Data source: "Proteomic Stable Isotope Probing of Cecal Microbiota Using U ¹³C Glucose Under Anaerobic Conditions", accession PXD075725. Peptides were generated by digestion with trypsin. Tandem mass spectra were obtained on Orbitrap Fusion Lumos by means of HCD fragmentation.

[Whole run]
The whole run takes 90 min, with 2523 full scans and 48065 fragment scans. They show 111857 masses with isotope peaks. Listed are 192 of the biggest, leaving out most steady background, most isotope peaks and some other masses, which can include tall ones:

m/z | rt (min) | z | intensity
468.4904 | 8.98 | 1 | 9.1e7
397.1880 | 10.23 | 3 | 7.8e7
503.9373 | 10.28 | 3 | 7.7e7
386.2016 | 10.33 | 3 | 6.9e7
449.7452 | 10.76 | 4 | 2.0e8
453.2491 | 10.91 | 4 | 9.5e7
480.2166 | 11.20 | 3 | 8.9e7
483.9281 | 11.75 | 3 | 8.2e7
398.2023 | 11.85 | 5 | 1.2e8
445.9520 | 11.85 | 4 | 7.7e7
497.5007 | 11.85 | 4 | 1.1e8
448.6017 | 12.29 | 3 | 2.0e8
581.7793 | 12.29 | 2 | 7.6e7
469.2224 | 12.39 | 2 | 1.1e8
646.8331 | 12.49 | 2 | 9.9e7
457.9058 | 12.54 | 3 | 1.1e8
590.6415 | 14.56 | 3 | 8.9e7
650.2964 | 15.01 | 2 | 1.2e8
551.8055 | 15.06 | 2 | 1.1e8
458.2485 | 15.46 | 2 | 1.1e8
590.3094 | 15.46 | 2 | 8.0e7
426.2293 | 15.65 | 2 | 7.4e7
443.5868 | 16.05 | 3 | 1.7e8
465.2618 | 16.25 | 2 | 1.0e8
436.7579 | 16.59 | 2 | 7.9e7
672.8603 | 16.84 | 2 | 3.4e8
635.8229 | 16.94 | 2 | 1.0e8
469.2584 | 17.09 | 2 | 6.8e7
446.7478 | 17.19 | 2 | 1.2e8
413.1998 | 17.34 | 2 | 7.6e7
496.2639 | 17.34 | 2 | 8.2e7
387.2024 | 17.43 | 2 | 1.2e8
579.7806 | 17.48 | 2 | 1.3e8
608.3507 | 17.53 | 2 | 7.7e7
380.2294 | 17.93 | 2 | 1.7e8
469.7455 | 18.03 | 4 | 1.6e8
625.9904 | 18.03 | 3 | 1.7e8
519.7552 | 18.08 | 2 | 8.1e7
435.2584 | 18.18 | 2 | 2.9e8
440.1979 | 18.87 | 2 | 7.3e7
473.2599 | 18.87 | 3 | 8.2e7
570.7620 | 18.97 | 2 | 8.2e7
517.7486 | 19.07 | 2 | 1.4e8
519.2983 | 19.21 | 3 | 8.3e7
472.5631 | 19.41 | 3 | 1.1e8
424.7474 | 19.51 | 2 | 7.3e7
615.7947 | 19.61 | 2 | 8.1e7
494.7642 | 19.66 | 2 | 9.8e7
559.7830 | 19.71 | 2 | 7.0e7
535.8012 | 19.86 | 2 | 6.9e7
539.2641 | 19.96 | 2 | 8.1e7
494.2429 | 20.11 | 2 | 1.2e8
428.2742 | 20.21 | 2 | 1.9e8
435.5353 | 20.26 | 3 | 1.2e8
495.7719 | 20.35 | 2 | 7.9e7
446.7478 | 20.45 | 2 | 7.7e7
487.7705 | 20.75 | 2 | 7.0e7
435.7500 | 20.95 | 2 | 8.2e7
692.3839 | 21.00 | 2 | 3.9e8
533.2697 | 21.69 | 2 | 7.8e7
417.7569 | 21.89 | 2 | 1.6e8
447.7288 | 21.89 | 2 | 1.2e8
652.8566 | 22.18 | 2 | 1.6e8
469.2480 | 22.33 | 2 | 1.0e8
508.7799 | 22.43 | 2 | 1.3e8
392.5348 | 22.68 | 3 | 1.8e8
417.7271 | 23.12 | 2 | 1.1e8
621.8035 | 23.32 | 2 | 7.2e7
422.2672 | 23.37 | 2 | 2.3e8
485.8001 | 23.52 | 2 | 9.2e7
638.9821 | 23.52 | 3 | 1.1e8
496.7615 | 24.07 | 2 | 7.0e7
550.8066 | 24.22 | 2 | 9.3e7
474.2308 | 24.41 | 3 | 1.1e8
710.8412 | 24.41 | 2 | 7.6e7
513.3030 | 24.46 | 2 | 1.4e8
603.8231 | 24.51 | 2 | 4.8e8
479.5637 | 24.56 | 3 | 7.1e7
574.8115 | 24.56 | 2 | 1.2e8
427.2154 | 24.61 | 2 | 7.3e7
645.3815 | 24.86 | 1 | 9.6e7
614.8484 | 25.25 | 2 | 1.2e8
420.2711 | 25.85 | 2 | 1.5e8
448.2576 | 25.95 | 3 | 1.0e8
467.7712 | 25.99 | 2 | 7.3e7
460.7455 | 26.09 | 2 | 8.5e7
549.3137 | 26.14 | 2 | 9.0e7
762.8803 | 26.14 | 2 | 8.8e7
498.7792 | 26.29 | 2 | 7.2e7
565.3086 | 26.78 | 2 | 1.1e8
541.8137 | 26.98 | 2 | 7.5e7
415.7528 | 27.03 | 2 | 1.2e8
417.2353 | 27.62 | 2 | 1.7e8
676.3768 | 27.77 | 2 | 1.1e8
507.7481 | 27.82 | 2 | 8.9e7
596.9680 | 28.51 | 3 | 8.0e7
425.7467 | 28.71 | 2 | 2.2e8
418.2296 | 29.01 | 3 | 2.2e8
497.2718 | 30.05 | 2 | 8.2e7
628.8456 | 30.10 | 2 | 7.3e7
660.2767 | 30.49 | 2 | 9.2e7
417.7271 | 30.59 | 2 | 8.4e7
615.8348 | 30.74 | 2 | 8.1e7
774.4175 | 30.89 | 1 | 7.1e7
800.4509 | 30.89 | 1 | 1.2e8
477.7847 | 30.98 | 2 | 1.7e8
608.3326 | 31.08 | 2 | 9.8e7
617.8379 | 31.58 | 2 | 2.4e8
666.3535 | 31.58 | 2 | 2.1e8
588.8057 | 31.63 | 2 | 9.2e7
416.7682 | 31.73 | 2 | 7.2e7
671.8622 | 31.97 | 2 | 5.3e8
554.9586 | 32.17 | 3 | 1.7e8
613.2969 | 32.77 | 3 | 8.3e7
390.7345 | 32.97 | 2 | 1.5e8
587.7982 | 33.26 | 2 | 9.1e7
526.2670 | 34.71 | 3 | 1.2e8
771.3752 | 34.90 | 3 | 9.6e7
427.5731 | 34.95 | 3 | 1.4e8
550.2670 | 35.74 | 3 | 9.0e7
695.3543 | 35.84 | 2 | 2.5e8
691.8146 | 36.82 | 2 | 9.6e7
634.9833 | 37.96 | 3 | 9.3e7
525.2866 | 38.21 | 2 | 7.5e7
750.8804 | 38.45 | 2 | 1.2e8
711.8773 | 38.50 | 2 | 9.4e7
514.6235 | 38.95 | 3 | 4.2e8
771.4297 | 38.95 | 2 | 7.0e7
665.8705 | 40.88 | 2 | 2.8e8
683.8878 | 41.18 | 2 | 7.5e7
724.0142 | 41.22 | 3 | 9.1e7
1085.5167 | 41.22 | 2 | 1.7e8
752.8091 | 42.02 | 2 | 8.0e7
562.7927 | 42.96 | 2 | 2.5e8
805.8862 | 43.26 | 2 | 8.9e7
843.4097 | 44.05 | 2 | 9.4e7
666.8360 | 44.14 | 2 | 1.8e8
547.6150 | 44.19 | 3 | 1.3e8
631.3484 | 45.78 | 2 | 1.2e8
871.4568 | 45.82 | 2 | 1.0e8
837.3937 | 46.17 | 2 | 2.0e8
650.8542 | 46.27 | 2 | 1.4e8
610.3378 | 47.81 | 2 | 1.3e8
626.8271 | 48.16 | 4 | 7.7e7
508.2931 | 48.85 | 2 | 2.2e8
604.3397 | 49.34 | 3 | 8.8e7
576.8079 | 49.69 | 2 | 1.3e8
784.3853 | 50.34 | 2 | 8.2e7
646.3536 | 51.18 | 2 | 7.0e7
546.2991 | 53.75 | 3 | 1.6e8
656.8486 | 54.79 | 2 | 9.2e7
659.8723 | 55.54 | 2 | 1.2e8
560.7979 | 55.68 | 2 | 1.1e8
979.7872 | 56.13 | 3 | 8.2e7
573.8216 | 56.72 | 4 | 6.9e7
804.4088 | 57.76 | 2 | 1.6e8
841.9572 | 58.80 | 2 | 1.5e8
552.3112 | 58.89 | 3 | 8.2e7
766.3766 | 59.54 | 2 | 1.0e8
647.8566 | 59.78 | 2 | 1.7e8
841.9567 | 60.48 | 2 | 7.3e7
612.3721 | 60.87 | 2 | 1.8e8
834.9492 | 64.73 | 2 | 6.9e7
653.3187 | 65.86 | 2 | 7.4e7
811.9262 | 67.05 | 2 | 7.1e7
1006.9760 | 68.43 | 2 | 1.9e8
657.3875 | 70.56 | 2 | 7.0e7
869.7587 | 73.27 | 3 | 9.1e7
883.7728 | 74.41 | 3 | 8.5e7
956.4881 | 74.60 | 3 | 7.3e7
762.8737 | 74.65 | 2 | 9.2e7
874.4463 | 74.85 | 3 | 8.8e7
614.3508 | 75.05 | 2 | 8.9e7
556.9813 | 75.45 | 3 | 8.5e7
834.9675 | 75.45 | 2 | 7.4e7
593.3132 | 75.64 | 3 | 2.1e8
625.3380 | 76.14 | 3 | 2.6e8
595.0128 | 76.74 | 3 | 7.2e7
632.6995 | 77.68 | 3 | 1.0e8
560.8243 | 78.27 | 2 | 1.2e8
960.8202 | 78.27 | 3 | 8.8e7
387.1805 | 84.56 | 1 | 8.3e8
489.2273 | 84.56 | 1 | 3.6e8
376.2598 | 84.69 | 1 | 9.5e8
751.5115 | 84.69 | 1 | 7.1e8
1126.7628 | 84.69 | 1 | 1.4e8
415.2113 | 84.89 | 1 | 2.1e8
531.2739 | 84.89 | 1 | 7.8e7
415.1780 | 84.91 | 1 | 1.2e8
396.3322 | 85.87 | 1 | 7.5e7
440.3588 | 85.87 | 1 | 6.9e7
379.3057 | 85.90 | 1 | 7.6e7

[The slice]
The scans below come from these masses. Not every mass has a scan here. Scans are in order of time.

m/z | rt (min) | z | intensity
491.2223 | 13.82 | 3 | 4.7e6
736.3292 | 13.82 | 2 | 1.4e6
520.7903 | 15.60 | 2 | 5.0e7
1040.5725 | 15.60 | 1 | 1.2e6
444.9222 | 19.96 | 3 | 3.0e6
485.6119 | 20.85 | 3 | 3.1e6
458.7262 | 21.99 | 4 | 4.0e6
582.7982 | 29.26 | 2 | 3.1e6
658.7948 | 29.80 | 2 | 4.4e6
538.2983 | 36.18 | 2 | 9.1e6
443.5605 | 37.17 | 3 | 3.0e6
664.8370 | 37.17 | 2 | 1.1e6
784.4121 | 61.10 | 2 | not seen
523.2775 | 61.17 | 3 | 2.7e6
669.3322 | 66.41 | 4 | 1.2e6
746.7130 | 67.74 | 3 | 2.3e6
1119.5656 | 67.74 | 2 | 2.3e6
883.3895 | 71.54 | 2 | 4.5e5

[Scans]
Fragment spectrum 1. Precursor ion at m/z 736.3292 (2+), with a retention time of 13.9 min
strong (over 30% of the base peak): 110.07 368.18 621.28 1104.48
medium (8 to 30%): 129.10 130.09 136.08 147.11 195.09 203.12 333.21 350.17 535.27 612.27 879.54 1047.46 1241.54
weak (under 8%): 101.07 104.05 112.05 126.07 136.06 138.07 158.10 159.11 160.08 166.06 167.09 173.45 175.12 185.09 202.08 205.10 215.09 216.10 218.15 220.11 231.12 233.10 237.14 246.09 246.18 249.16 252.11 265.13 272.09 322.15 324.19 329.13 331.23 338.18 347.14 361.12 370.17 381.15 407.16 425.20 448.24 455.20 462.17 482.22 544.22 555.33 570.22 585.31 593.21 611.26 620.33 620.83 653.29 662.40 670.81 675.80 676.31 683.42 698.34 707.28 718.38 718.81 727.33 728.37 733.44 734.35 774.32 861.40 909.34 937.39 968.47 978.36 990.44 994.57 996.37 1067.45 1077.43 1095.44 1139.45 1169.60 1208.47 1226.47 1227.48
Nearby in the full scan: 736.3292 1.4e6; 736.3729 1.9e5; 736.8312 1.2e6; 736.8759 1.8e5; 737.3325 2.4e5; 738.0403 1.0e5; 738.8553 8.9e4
Identified fragments:
- 147.11: y1 +K
- 246.18: y2 +V
- 333.21: y3 +S
- 448.24: y4 +D
- 535.27: y5 +S
- 698.34: y6 +Y
- 861.40: y7 +Y
- 990.44: y8 +E
- 1047.46: y9 +G
- 1104.48: y10 +G
- 1241.54: y11 +H
- 621.28: y11 2+
- 670.81: y12 2+ +V
- 231.12: b2 +MV
- 368.18: b3 +H
- 425.20: b4 +G
- 482.22: b5 +G
- 611.26: b6 +E
- 774.32: b7 +Y
- 937.39: b8 +Y
- 1139.45: b10 +SD
- 570.22: b10 2+
- 1226.47: b11 +S
- 129.10: y1-H2O
- 130.09: y1-NH3
- 612.27: y11-H2O 2+
- 350.17: b3-H2O
- 1208.47: b11-H2O
- 203.12: a2
- 727.33: p-H2O 2+
- 167.09: internal HG-CO
- 195.09: internal HG
- 237.14: internal VH
- 252.11: internal HGG
- 381.15: internal HGGE
- 407.16: internal GGEY
- 104.05: imm. M
- 110.07: imm. H
- 136.08: imm. Y
- 1227.48: b11 M+1
Candidates:
#1 MVHGGEYYSDSVK [99%]

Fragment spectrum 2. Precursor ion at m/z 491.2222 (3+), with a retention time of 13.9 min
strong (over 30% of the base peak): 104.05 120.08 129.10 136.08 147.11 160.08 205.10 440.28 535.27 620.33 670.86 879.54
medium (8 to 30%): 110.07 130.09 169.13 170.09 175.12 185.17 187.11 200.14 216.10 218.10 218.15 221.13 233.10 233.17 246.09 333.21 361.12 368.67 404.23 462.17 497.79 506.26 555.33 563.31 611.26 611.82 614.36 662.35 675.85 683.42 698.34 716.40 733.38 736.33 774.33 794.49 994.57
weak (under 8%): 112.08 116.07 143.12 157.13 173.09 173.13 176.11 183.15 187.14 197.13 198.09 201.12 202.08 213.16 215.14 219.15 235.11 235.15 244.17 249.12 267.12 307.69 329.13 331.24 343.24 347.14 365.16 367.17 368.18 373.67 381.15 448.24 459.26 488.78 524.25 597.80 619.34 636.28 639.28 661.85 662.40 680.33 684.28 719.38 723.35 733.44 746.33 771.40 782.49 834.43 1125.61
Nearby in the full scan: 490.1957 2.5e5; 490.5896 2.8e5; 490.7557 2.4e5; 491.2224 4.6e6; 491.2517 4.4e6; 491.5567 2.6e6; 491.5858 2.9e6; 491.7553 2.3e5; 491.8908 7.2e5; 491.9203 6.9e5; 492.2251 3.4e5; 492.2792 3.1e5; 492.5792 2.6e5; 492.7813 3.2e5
The same neutral mass as scan 1, at another charge and at about the same time. Recurring here: scan 1's b3, b6, b7, y1, y3, y4, y5 and y6.
Identified fragments:
- 147.11: y1 +K
- 333.21: y3 +SV
- 448.24: y4 +D
- 535.27: y5 +S
- 698.34: y6 +Y
- 368.18: b3 +MVH
- 611.26: b6 +GGE
- 774.33: b7 +Y
- 129.10: y1-H2O
- 130.09: y1-NH3
- 680.33: y6-H2O
- 746.33: a7
- 736.33: p 2+
- 381.15: internal HGGE
- 104.05: imm. M
- 110.07: imm. H
- 136.08: imm. Y
Candidates:
#1 MVHGGEYYSDSVK [99%]

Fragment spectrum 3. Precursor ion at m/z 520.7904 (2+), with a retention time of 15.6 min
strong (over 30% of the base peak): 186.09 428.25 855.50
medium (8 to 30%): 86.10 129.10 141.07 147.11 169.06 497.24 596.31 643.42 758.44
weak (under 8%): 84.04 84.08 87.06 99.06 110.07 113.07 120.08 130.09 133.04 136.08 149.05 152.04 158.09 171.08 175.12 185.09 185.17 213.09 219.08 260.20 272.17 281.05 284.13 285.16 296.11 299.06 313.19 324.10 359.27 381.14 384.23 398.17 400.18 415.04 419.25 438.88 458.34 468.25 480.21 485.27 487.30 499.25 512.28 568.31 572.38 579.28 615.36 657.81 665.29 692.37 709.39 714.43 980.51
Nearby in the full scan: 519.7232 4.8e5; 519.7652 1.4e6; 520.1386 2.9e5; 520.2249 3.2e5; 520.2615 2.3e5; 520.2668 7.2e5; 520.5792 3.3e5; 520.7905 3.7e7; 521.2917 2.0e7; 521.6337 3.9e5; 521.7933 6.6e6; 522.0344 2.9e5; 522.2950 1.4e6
Identified fragments:
- 147.11: y1 +K
- 260.20: y2 +I
- 359.27: y3 +V
- 458.34: y4 +V
- 572.38: y5 +N
- 643.42: y6 +A
- 758.44: y7 +D
- 855.50: y8 +P
- 428.25: y8 2+
- 485.27: y9 2+ +N
- 186.09: b2 +AN
- 398.17: b4 +PD
- 129.10: y1-H2O
- 130.09: y1-NH3
- 419.25: y8-H2O 2+
- 169.06: b2-NH3
- 381.14: b4-NH3
- 665.29: b7-NH3
- 158.09: a2
- 512.28: p-NH3 2+
- 185.09: internal PD-CO
- 213.09: internal PD
- 284.13: internal PDA
- 285.16: internal ANV
- 313.19: internal NVV
- 384.23: internal ANVV
- 400.18: internal DANV
- 497.24: internal PDANV
- 596.31: internal PDANVV
- 84.08: imm. K-NH3
- 86.10: imm. L/I
- 87.06: imm. N
Candidates:
#1 ANPDANVVIK [99%]

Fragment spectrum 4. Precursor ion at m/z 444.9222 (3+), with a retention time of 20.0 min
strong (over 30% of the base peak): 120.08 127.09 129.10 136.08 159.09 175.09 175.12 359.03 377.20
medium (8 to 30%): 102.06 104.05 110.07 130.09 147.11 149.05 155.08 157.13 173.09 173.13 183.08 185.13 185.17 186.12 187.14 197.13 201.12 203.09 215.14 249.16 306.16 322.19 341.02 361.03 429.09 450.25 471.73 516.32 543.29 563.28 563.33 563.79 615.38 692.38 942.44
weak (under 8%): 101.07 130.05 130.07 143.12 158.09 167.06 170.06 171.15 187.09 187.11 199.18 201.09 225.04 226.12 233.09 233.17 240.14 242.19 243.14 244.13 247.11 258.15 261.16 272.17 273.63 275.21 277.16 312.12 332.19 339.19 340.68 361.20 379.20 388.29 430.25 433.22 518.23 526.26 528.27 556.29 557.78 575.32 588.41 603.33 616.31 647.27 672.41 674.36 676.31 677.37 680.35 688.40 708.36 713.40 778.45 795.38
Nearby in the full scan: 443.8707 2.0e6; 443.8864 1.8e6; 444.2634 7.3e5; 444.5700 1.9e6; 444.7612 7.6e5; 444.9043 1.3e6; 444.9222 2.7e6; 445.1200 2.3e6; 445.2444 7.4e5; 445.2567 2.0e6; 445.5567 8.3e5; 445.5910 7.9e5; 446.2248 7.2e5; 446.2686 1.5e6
Identified fragments:
- 147.11: y1 +K
- 275.21: y2 +K
- 388.29: y3 +L
- 588.41: y5 +SL
- 186.12: b2 +KG
- 430.25: b4 +PF
- 616.31: b6 +AD
- 129.10: y1-H2O
- 130.09: y1-NH3
- 102.06: imm. E
- 120.08: imm. F
Candidates:
#1 KGPFADESLLKK [90%]

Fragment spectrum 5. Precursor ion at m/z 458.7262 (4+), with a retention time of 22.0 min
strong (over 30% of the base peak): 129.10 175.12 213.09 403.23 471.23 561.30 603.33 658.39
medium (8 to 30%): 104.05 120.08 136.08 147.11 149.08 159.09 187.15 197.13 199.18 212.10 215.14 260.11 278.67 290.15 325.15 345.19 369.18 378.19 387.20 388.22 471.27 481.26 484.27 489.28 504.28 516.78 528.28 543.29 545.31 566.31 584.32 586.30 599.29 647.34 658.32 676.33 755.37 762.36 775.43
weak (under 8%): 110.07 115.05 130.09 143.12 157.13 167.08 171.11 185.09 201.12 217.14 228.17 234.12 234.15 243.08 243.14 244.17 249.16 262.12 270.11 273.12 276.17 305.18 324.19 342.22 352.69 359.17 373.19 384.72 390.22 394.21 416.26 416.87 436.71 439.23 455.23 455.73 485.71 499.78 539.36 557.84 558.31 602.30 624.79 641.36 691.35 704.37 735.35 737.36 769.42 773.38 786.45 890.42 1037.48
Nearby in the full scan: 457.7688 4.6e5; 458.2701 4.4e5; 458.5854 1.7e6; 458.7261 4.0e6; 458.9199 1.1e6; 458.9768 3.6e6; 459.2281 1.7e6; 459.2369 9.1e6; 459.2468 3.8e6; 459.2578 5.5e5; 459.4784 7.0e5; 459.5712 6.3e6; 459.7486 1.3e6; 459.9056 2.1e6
Identified fragments:
- 175.12: y1 +R
- 276.17: y2 +T
- 484.27: y4 +AH
- 599.29: y5 +D
- 762.36: y6 +Y
- 890.42: y7 +Q
- 1037.48: y8 +F
- 624.79: y10 2+ +PN
- 416.87: y10 3+
- 471.23: b4
- 584.32: b5 +I
- 234.12: y4-NH3 2+
- 436.71: y7-H2O 2+
- 110.07: imm. H
- 120.08: imm. F
- 136.08: imm. Y
Candidates:
#1 ARQDIPNFQYDAHTR [99%]
Looks chimeric with: GGVKFNPDGTLDR (3+), giving b2 115.05, y2 290.15, b4 342.22, y3 403.23, b5 489.28, y4 504.28, y5 561.30, b6 603.33, y6 676.33, y7 773.38

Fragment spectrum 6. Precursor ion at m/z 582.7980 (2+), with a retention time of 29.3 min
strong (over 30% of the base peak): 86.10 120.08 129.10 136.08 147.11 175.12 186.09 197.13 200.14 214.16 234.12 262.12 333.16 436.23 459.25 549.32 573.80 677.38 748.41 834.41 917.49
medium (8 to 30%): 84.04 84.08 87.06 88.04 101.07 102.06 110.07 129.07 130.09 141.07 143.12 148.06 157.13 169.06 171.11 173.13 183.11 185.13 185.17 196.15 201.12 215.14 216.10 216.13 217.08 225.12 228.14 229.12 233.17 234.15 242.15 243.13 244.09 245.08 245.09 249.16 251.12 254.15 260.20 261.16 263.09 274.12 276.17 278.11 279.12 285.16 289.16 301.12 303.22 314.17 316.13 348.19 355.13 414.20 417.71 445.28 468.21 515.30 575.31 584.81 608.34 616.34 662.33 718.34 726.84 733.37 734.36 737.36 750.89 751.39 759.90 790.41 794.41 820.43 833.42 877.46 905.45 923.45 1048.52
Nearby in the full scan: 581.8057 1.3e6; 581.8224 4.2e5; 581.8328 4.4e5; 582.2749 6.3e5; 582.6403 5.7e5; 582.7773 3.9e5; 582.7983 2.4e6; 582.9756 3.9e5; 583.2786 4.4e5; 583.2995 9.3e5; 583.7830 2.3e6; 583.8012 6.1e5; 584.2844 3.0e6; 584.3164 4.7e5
Identified fragments:
- 147.11: y1 +K
- 260.20: y2 +L
- 445.28: y4 +NA
- 608.34: y5 +Y
- 794.41: y7 +DA
- 923.45: y8 +E
- 242.15: b2 +QI
- 129.10: y1-H2O
- 130.09: y1-NH3
- 225.12: b2-NH3
- 468.21: b4-H2O
- 101.07: a1
- 214.16: a2
- 573.80: p-H2O 2+
- 84.04: imm. E-H2O
- 84.08: imm. K-NH3
- 86.10: imm. L/I
- 87.06: imm. N
- 88.04: imm. D
- 102.06: imm. E
- 136.08: imm. Y
Candidates:
#1 QIEDAYNALK [99%]

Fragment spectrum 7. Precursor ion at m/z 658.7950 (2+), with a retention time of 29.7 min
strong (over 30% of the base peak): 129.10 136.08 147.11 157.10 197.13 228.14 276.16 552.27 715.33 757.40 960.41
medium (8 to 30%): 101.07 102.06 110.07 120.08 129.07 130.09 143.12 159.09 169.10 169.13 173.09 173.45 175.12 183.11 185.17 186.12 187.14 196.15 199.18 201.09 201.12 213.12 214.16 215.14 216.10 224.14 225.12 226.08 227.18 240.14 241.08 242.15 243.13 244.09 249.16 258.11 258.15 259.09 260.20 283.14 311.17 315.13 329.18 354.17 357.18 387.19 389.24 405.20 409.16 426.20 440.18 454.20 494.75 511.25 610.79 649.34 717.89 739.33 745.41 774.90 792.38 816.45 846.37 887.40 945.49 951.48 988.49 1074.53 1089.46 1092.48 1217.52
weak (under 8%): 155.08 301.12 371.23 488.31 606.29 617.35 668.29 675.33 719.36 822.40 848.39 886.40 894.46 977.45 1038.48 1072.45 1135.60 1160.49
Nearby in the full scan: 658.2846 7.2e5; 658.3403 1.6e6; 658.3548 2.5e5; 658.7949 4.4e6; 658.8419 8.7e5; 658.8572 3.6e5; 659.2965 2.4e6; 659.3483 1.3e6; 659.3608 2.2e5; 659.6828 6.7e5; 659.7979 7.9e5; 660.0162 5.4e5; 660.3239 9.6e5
Identified fragments:
- 147.11: y1 +K
- 276.16: y2 +E
- 405.20: y3 +E
- 552.27: y4 +F
- 715.33: y5 +Y
- 846.37: y6 +M
- 960.41: y7 +N
- 1089.46: y8 +E
- 1160.49: y9 +A
- 1217.52: y10 +G
- 157.10: b2 +VG
- 228.14: b3 +A
- 357.18: b4 +E
- 130.09: y1-NH3
- 258.15: y2-H2O
- 387.19: y3-H2O
- 454.20: b5-NH3
- 129.10: a2
- 329.18: a4
- 258.11: internal GAE
- 315.13: internal AEN
- 409.16: internal NMY
- 440.18: internal YFE
- 102.06: imm. E
- 120.08: imm. F
- 136.08: imm. Y
Candidates:
#1 VGAENMYFEEK [99%]

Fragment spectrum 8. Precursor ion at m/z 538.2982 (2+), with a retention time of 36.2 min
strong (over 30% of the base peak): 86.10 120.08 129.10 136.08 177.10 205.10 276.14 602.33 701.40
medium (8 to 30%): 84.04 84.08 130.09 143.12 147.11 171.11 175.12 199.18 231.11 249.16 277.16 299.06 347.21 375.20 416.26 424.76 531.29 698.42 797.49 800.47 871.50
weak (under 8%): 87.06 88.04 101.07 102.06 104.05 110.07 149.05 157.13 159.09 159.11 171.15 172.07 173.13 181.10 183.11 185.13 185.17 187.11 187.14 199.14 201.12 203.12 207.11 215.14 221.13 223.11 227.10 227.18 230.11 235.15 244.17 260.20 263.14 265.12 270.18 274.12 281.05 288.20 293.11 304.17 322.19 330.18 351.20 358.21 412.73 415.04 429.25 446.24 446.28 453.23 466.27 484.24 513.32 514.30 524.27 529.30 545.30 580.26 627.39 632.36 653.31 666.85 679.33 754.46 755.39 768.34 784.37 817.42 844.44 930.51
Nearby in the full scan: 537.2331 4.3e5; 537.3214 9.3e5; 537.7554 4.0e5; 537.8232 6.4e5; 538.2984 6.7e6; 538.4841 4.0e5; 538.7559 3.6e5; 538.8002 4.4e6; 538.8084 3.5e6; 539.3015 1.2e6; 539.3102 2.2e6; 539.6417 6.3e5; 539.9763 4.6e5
Identified fragments:
- 175.12: y1 +R
- 288.20: y2 +I
- 416.26: y3 +Q
- 531.29: y4 +D
- 602.33: y5 +A
- 701.40: y6 +V
- 351.20: y6 2+
- 800.47: y7 +V
- 871.50: y8 +A
- 205.10: b2 +GF
- 276.14: b3 +A
- 375.20: b4 +V
- 177.10: a2
- 347.21: a4
- 529.30: p-H2O 2+
- 143.12: internal AV-CO
- 171.11: internal AV
- 171.15: internal VV-CO
- 199.14: internal VV
- 270.18: internal AVV
- 84.04: imm. Q-NH3
- 86.10: imm. L/I
- 88.04: imm. D
- 101.07: imm. Q
- 120.08: imm. F
Candidates:
#1 GFAVVADQIR [99%]
Looks chimeric with: LYVALGVNPK (2+), giving y1 147.11, y2 244.17, b2 277.16, y3 358.21, y5 514.30, y6 627.39, y7 698.42, y8 797.49

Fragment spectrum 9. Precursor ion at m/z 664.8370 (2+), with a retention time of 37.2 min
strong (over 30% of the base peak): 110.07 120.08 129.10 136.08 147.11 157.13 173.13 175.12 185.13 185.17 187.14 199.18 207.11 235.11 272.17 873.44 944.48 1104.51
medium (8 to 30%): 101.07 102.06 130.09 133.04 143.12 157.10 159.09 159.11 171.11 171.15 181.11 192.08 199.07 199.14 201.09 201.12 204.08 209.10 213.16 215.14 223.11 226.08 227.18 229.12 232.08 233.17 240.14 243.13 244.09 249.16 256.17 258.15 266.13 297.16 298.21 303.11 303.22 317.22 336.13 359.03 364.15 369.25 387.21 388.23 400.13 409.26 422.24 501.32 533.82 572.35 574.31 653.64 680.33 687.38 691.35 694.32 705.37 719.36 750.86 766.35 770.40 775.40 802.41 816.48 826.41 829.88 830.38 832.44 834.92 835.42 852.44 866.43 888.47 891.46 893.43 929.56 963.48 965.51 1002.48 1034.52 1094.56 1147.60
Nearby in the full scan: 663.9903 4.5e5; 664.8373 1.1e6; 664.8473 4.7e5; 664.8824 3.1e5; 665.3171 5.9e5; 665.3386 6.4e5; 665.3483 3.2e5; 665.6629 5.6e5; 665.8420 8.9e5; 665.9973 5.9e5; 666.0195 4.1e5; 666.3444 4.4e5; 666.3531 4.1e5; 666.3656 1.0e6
Identified fragments:
- 147.11: y1 +K
- 303.22: y2 +R
- 705.37: y5 +C[Carbamidomethyl]EL
- 852.44: y6 +F
- 235.11: b2 +YA
- 364.15: b3 +E
- 129.10: y1-H2O
- 130.09: y1-NH3
- 835.42: y6-NH3
- 1147.60: y9-H2O
- 574.31: y9-H2O 2+
- 207.11: a2
- 102.06: imm. E
- 120.08: imm. F
- 133.04: imm. C(cam)
- 136.08: imm. Y
Candidates:
#1 YAELFC[Carbamidomethyl]ELRK [99%]

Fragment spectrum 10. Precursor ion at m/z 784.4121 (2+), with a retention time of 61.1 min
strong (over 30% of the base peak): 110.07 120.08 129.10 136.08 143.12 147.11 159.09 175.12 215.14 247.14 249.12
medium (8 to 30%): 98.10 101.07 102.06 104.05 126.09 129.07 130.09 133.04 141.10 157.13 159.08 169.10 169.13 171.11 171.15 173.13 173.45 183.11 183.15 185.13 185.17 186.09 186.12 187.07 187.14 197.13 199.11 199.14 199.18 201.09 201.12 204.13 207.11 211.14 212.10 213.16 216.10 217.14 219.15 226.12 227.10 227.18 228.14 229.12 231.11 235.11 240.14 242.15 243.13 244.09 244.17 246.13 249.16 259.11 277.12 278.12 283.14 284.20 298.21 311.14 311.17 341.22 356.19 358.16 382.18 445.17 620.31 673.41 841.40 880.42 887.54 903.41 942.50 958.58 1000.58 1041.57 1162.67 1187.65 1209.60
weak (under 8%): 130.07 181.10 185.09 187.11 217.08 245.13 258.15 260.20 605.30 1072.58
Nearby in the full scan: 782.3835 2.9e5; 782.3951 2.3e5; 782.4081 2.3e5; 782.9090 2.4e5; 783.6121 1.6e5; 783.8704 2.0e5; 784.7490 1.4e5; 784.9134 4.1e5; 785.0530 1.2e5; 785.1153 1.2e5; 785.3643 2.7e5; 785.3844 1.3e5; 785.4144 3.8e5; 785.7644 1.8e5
Identified fragments:
- 147.11: y1 +K
- 673.41: y6
- 887.54: y8 +TL
- 958.58: y9 +A
- 1162.67: y11 +GF
- 277.12: b2 +EF
- 129.10: y1-H2O
- 130.09: y1-NH3
- 259.11: b2-H2O
- 445.17: b4-H2O
- 102.06: a1
- 249.12: a2
- 104.05: imm. M
- 120.08: imm. F
Candidates:
#1 EFEGFATLPLMGKK [90%]

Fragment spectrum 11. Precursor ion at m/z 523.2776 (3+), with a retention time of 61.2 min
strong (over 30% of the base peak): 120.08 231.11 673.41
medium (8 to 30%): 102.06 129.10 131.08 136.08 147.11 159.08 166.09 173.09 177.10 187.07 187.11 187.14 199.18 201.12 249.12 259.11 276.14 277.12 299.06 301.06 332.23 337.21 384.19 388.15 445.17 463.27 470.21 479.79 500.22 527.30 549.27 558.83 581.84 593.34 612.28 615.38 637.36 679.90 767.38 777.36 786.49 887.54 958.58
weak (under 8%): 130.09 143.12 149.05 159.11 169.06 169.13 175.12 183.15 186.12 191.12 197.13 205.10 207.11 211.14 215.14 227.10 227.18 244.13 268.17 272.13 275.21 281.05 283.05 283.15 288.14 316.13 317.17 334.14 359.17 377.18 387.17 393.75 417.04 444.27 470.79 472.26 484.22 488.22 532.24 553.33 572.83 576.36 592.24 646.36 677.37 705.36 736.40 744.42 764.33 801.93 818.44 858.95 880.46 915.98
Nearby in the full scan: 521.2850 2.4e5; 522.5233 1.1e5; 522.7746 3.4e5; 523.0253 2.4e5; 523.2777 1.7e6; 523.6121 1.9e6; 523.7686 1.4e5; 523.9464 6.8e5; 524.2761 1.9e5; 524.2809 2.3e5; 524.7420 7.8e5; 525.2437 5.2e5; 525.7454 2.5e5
The same neutral mass as scan 10, in a different charge state and at about the same time. Shared peaks include scan 10's b2, y1, y6, y8 and y9.
Identified fragments:
- 147.11: y1 +K
- 275.21: y2 +K
- 332.23: y3 +G
- 463.27: y4 +M
- 576.36: y5 +L
- 673.41: y6 +P
- 337.21: y6 2+
- 786.49: y7 +L
- 393.75: y7 2+
- 887.54: y8 +T
- 444.27: y8 2+
- 958.58: y9 +A
- 479.79: y9 2+
- 553.33: y10 2+ +F
- 581.84: y11 2+ +G
- 646.36: y12 2+ +E
- 277.12: b2 +EF
- 129.10: y1-H2O
- 130.09: y1-NH3
- 470.79: y9-H2O 2+
- 572.83: y11-H2O 2+
- 637.36: y12-H2O 2+
- 259.11: b2-H2O
- 388.15: b3-H2O
- 445.17: b4-H2O
- 592.24: b5-H2O
- 764.33: b7-H2O
- 102.06: a1
- 249.12: a2
- 159.08: internal EG-CO
- 169.06: internal EG-H2O
- 173.09: internal AT
- 177.10: internal GF-CO
- 183.15: internal LP-CO
- 186.12: internal GK
- 187.07: internal EG
- 187.14: internal TL-CO
- 197.13: internal TL-H2O
- 205.10: internal GF
- 211.14: internal LP
- 215.14: internal TL
- 276.14: internal GFA
- 316.13: internal FEG-H2O
- 317.17: internal MGK
- 334.14: internal FEG
- 377.18: internal GFAT
- 527.30: internal PLMGK
- 120.08: imm. F
Candidates:
#1 EFEGFATLPLMGKK [99%]

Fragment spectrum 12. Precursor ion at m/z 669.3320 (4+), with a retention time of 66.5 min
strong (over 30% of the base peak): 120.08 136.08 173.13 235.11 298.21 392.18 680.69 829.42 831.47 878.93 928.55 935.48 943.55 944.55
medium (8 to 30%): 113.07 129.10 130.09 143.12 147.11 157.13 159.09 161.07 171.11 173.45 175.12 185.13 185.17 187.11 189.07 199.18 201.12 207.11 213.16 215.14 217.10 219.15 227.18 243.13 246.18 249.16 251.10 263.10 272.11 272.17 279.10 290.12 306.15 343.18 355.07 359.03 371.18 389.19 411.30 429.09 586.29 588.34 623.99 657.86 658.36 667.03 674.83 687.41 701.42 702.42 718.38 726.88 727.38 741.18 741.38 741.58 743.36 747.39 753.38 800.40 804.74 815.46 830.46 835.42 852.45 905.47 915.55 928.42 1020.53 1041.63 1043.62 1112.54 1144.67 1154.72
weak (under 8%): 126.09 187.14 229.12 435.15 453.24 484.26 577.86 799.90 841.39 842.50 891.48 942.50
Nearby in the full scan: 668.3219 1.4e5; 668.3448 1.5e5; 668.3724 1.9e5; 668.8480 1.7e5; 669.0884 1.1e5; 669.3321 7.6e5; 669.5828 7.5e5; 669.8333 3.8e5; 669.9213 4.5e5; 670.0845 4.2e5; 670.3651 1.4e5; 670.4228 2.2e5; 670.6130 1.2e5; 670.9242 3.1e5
Identified fragments:
- 175.12: y1 +R
- 674.83: y12 2+
- 743.36: y13 2+ +H
- 799.90: y14 2+ +I
- 835.42: y15 2+ +A
- 878.93: y16 2+ +S
- 586.29: y16 3+
- 935.48: y17 2+ +L
- 623.99: y17 3+
- 1020.53: y19 2+ +GI
- 680.69: y19 3+
- 718.38: y20 3+ +L
- 747.39: y21 3+ +S
- 804.74: y23 3+ +GD
- 263.10: b2 +FD
- 435.15: b4 +GD
- 928.42: b18-NH3 2+
- 235.11: a2
- 120.08: imm. F
- 800.40: y14 2+ M+1
Candidates:
#1 FDGDSLGILSAIHEQSSDIDRGVSR [90%]

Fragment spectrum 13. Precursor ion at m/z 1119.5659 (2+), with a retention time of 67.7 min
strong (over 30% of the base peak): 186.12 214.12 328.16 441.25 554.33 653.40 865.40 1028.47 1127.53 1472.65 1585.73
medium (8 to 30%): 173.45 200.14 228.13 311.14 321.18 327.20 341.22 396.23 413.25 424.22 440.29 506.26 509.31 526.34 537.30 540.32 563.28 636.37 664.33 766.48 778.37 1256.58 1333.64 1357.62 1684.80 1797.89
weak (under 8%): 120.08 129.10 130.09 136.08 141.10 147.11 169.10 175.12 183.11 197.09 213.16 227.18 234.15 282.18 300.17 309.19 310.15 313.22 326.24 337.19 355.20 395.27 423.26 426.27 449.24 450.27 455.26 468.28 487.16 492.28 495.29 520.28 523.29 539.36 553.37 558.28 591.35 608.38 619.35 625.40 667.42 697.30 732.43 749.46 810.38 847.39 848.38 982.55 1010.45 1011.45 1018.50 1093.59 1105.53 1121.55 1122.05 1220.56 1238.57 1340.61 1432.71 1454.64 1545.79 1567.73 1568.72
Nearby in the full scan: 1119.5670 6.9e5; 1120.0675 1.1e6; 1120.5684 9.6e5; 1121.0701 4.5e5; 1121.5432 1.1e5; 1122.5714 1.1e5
Identified fragments:
- 147.11: y1 +K
- 234.15: y2 +S
- 321.18: y3 +S
- 449.24: y4 +Q
- 506.26: y5 +G
- 563.28: y6 +G
- 664.33: y7 +T
- 778.37: y8 +N
- 865.40: y9 +S
- 1028.47: y10 +Y
- 1127.53: y11 +V
- 1256.58: y12 +E
- 1357.62: y13 +T
- 1472.65: y14 +D
- 1585.73: y15 +L
- 1684.80: y16 +V
- 1797.89: y17 +L
- 214.12: b2 +NV
- 328.16: b3 +N
- 441.25: b4 +I
- 554.33: b5 +L
- 653.40: b6 +V
- 766.48: b7 +L
- 982.55: b9 +DT
- 129.10: y1-H2O
- 130.09: y1-NH3
- 847.39: y9-H2O
- 848.38: y9-NH3
- 1010.45: y10-H2O
- 1011.45: y10-NH3
- 1238.57: y12-H2O
- 1340.61: y13-NH3
- 1454.64: y14-H2O
- 1567.73: y15-H2O
- 1568.72: y15-NH3
- 197.09: b2-NH3
- 310.15: b3-H2O
- 311.14: b3-NH3
- 424.22: b4-NH3
- 537.30: b5-NH3
- 636.37: b6-NH3
- 749.46: b7-NH3
- 1093.59: b10-H2O
- 186.12: a2
- 300.17: a3
- 413.25: a4
- 526.34: a5
- 625.40: a6
- 200.14: internal NI-CO
- 213.16: internal LV
- 227.18: internal IL
- 228.13: internal NI
- 326.24: internal ILV
- 327.20: internal VNI
- 341.22: internal NIL
- 440.29: internal VNIL
- 136.08: imm. Y
Candidates:
#1 NVNILVLDTEVYSNTGGQSSK [99%]

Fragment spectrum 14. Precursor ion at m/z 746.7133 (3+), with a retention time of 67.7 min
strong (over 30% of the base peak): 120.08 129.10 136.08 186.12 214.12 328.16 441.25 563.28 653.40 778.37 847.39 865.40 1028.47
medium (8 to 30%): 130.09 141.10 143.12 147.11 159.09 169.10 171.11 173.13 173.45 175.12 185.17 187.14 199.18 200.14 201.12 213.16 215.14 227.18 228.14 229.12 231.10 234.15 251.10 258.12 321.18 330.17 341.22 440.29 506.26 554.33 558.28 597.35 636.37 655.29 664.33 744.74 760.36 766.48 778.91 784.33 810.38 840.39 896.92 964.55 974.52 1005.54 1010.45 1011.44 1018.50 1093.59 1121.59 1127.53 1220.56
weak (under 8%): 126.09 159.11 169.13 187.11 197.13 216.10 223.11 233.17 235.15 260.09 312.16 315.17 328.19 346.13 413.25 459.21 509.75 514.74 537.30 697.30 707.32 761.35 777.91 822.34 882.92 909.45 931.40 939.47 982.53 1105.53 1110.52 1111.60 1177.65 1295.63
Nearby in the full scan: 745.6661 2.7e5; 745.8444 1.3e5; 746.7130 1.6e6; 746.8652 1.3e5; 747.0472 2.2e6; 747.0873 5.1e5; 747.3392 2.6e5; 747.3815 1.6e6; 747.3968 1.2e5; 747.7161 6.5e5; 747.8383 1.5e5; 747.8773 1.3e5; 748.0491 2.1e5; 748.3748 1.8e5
The same neutral mass as scan 13, at another charge and at about the same time. Shared peaks include scan 13's y3, y5, y6, y7, y8, y9, y10 and y11.
Identified fragments:
- 147.11: y1 +K
- 234.15: y2 +S
- 321.18: y3 +S
- 506.26: y5 +GQ
- 563.28: y6 +G
- 664.33: y7 +T
- 778.37: y8 +N
- 865.40: y9 +S
- 1028.47: y10 +Y
- 514.74: y10 2+
- 1127.53: y11 +V
- 214.12: b2 +NV
- 328.16: b3 +N
- 441.25: b4 +I
- 554.33: b5 +L
- 653.40: b6 +V
- 766.48: b7 +L
- 1111.60: b10 +DTE
- 129.10: y1-H2O
- 130.09: y1-NH3
- 760.36: y8-H2O
- 847.39: y9-H2O
- 1010.45: y10-H2O
- 1011.44: y10-NH3
- 1110.52: y11-NH3
- 537.30: b5-NH3
- 636.37: b6-NH3
- 964.55: b9-H2O
- 1093.59: b10-H2O
- 186.12: a2
- 413.25: a4
- 185.17: internal LV-CO
- 199.18: internal IL-CO
- 200.14: internal NI-CO
- 201.12: internal LD-CO
- 213.16: internal LV
- 216.10: internal NT
- 223.11: internal YS-CO
- 227.18: internal IL
- 228.14: internal NI
- 229.12: internal LD
- 231.10: internal TE
- 251.10: internal YS
- 312.16: internal LDT-H2O
- 328.19: internal VLD
- 330.17: internal LDT
- 341.22: internal NIL
- 346.13: internal DTE
- 440.29: internal VNIL
- 459.21: internal LDTE
- 136.08: imm. Y
Candidates:
#1 NVNILVLDTEVYSNTGGQSSK [99%]

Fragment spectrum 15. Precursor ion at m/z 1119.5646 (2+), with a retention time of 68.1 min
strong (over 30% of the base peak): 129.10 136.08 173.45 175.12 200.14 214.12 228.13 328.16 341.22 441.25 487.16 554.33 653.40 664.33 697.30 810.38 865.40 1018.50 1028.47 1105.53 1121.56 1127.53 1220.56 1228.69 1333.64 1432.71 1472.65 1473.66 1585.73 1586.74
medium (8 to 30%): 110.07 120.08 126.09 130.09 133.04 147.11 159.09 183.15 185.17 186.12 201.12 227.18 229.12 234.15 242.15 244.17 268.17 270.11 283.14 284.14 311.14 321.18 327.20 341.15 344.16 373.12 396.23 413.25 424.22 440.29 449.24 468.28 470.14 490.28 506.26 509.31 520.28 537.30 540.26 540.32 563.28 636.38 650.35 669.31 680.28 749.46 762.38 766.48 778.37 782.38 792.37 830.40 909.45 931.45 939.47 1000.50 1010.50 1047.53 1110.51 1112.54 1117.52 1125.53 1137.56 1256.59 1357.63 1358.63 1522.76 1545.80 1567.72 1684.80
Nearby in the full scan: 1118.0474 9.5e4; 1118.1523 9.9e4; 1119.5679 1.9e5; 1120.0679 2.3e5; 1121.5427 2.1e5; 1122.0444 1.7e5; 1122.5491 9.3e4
The same precursor as scan 13 and at about the same time. Recurring here: scan 13's y9, y10, y11, y12, y13, y14, y15 and y16.
Identified fragments:
- 147.11: y1 +K
- 234.15: y2 +S
- 321.18: y3 +S
- 449.24: y4 +Q
- 506.26: y5 +G
- 563.28: y6 +G
- 664.33: y7 +T
- 778.37: y8 +N
- 865.40: y9 +S
- 1028.47: y10 +Y
- 1127.53: y11 +V
- 1256.59: y12 +E
- 1357.63: y13 +T
- 1472.65: y14 +D
- 1585.73: y15 +L
- 1684.80: y16 +V
- 214.12: b2 +NV
- 328.16: b3 +N
- 441.25: b4 +I
- 554.33: b5 +L
- 653.40: b6 +V
- 766.48: b7 +L
- 129.10: y1-H2O
- 130.09: y1-NH3
- 1110.51: y11-NH3
- 1567.72: y15-H2O
- 311.14: b3-NH3
- 424.22: b4-NH3
- 537.30: b5-NH3
- 636.38: b6-NH3
- 749.46: b7-NH3
- 186.12: a2
- 413.25: a4
- 327.20: internal VNI
- 341.22: internal NIL
- 344.16: internal TGGQ
- 440.29: internal VNIL
- 136.08: imm. Y
- 1358.63: y13 M+1
- 1473.66: y14 M+1
- 1586.74: y15 M+1
Candidates:
#1 NVNILVLDTEVYSNTGGQSSK [99%]

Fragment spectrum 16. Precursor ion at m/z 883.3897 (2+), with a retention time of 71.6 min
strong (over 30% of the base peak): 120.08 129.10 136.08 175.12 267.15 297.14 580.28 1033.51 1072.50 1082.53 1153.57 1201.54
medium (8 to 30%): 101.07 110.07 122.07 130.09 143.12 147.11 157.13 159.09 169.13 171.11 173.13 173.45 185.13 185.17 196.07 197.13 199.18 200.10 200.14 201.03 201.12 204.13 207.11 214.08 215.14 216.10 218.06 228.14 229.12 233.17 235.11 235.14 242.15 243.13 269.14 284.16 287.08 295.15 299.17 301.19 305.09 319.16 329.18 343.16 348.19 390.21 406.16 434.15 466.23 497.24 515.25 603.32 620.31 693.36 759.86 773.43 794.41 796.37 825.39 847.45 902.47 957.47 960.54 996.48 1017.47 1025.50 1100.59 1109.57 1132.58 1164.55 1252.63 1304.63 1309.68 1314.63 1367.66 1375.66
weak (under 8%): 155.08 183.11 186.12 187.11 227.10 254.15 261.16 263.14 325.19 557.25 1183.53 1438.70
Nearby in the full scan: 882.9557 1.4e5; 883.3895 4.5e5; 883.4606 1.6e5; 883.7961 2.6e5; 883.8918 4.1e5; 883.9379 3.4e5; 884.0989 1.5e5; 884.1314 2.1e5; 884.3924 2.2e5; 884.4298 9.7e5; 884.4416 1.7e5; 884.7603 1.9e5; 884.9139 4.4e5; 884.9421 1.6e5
Identified fragments:
- 147.11: y1 +K
- 204.13: y2 +G
- 319.16: y3 +D
- 466.23: y4 +F
- 580.28: y5 +N
- 693.36: y6 +L
- 794.41: y7 +T
- 957.47: y8 +Y
- 1072.50: y9 +D
- 1201.54: y10 +E
- 1314.63: y11 +L
- 218.06: b2 +GC[Carbamidomethyl]
- 305.09: b3 +S
- 129.10: y1-H2O
- 130.09: y1-NH3
- 186.12: y2-H2O
- 187.11: y2-NH3
- 1183.53: y10-H2O
- 287.08: b3-H2O
- 434.15: b4-H2O
- 329.18: internal TLN
- 348.19: internal SFL
- 120.08: imm. F
- 136.08: imm. Y
Candidates:
#1 GC[Carbamidomethyl]SFLEDYTLNFDGK [99%]

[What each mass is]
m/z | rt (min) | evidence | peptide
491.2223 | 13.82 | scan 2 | MVHGGEYYSDSVK
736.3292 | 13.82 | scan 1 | MVHGGEYYSDSVK
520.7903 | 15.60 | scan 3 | ANPDANVVIK
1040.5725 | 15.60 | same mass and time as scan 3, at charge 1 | ANPDANVVIK
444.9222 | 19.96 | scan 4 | KGPFADESLLKK
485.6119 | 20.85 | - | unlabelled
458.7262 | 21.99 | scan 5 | ARQDIPNFQYDAHTR
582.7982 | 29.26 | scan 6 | QIEDAYNALK
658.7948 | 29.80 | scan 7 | VGAENMYFEEK
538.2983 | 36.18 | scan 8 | GFAVVADQIR
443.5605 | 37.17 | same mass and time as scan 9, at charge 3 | YAELFC[Carbamidomethyl]ELRK
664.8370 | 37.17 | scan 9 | YAELFC[Carbamidomethyl]ELRK
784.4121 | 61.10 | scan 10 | EFEGFATLPLMGKK
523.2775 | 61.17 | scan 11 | EFEGFATLPLMGKK
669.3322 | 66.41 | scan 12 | FDGDSLGILSAIHEQSSDIDRGVSR
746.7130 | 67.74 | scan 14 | NVNILVLDTEVYSNTGGQSSK
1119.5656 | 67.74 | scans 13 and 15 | NVNILVLDTEVYSNTGGQSSK
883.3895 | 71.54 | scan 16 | GC[Carbamidomethyl]SFLEDYTLNFDGK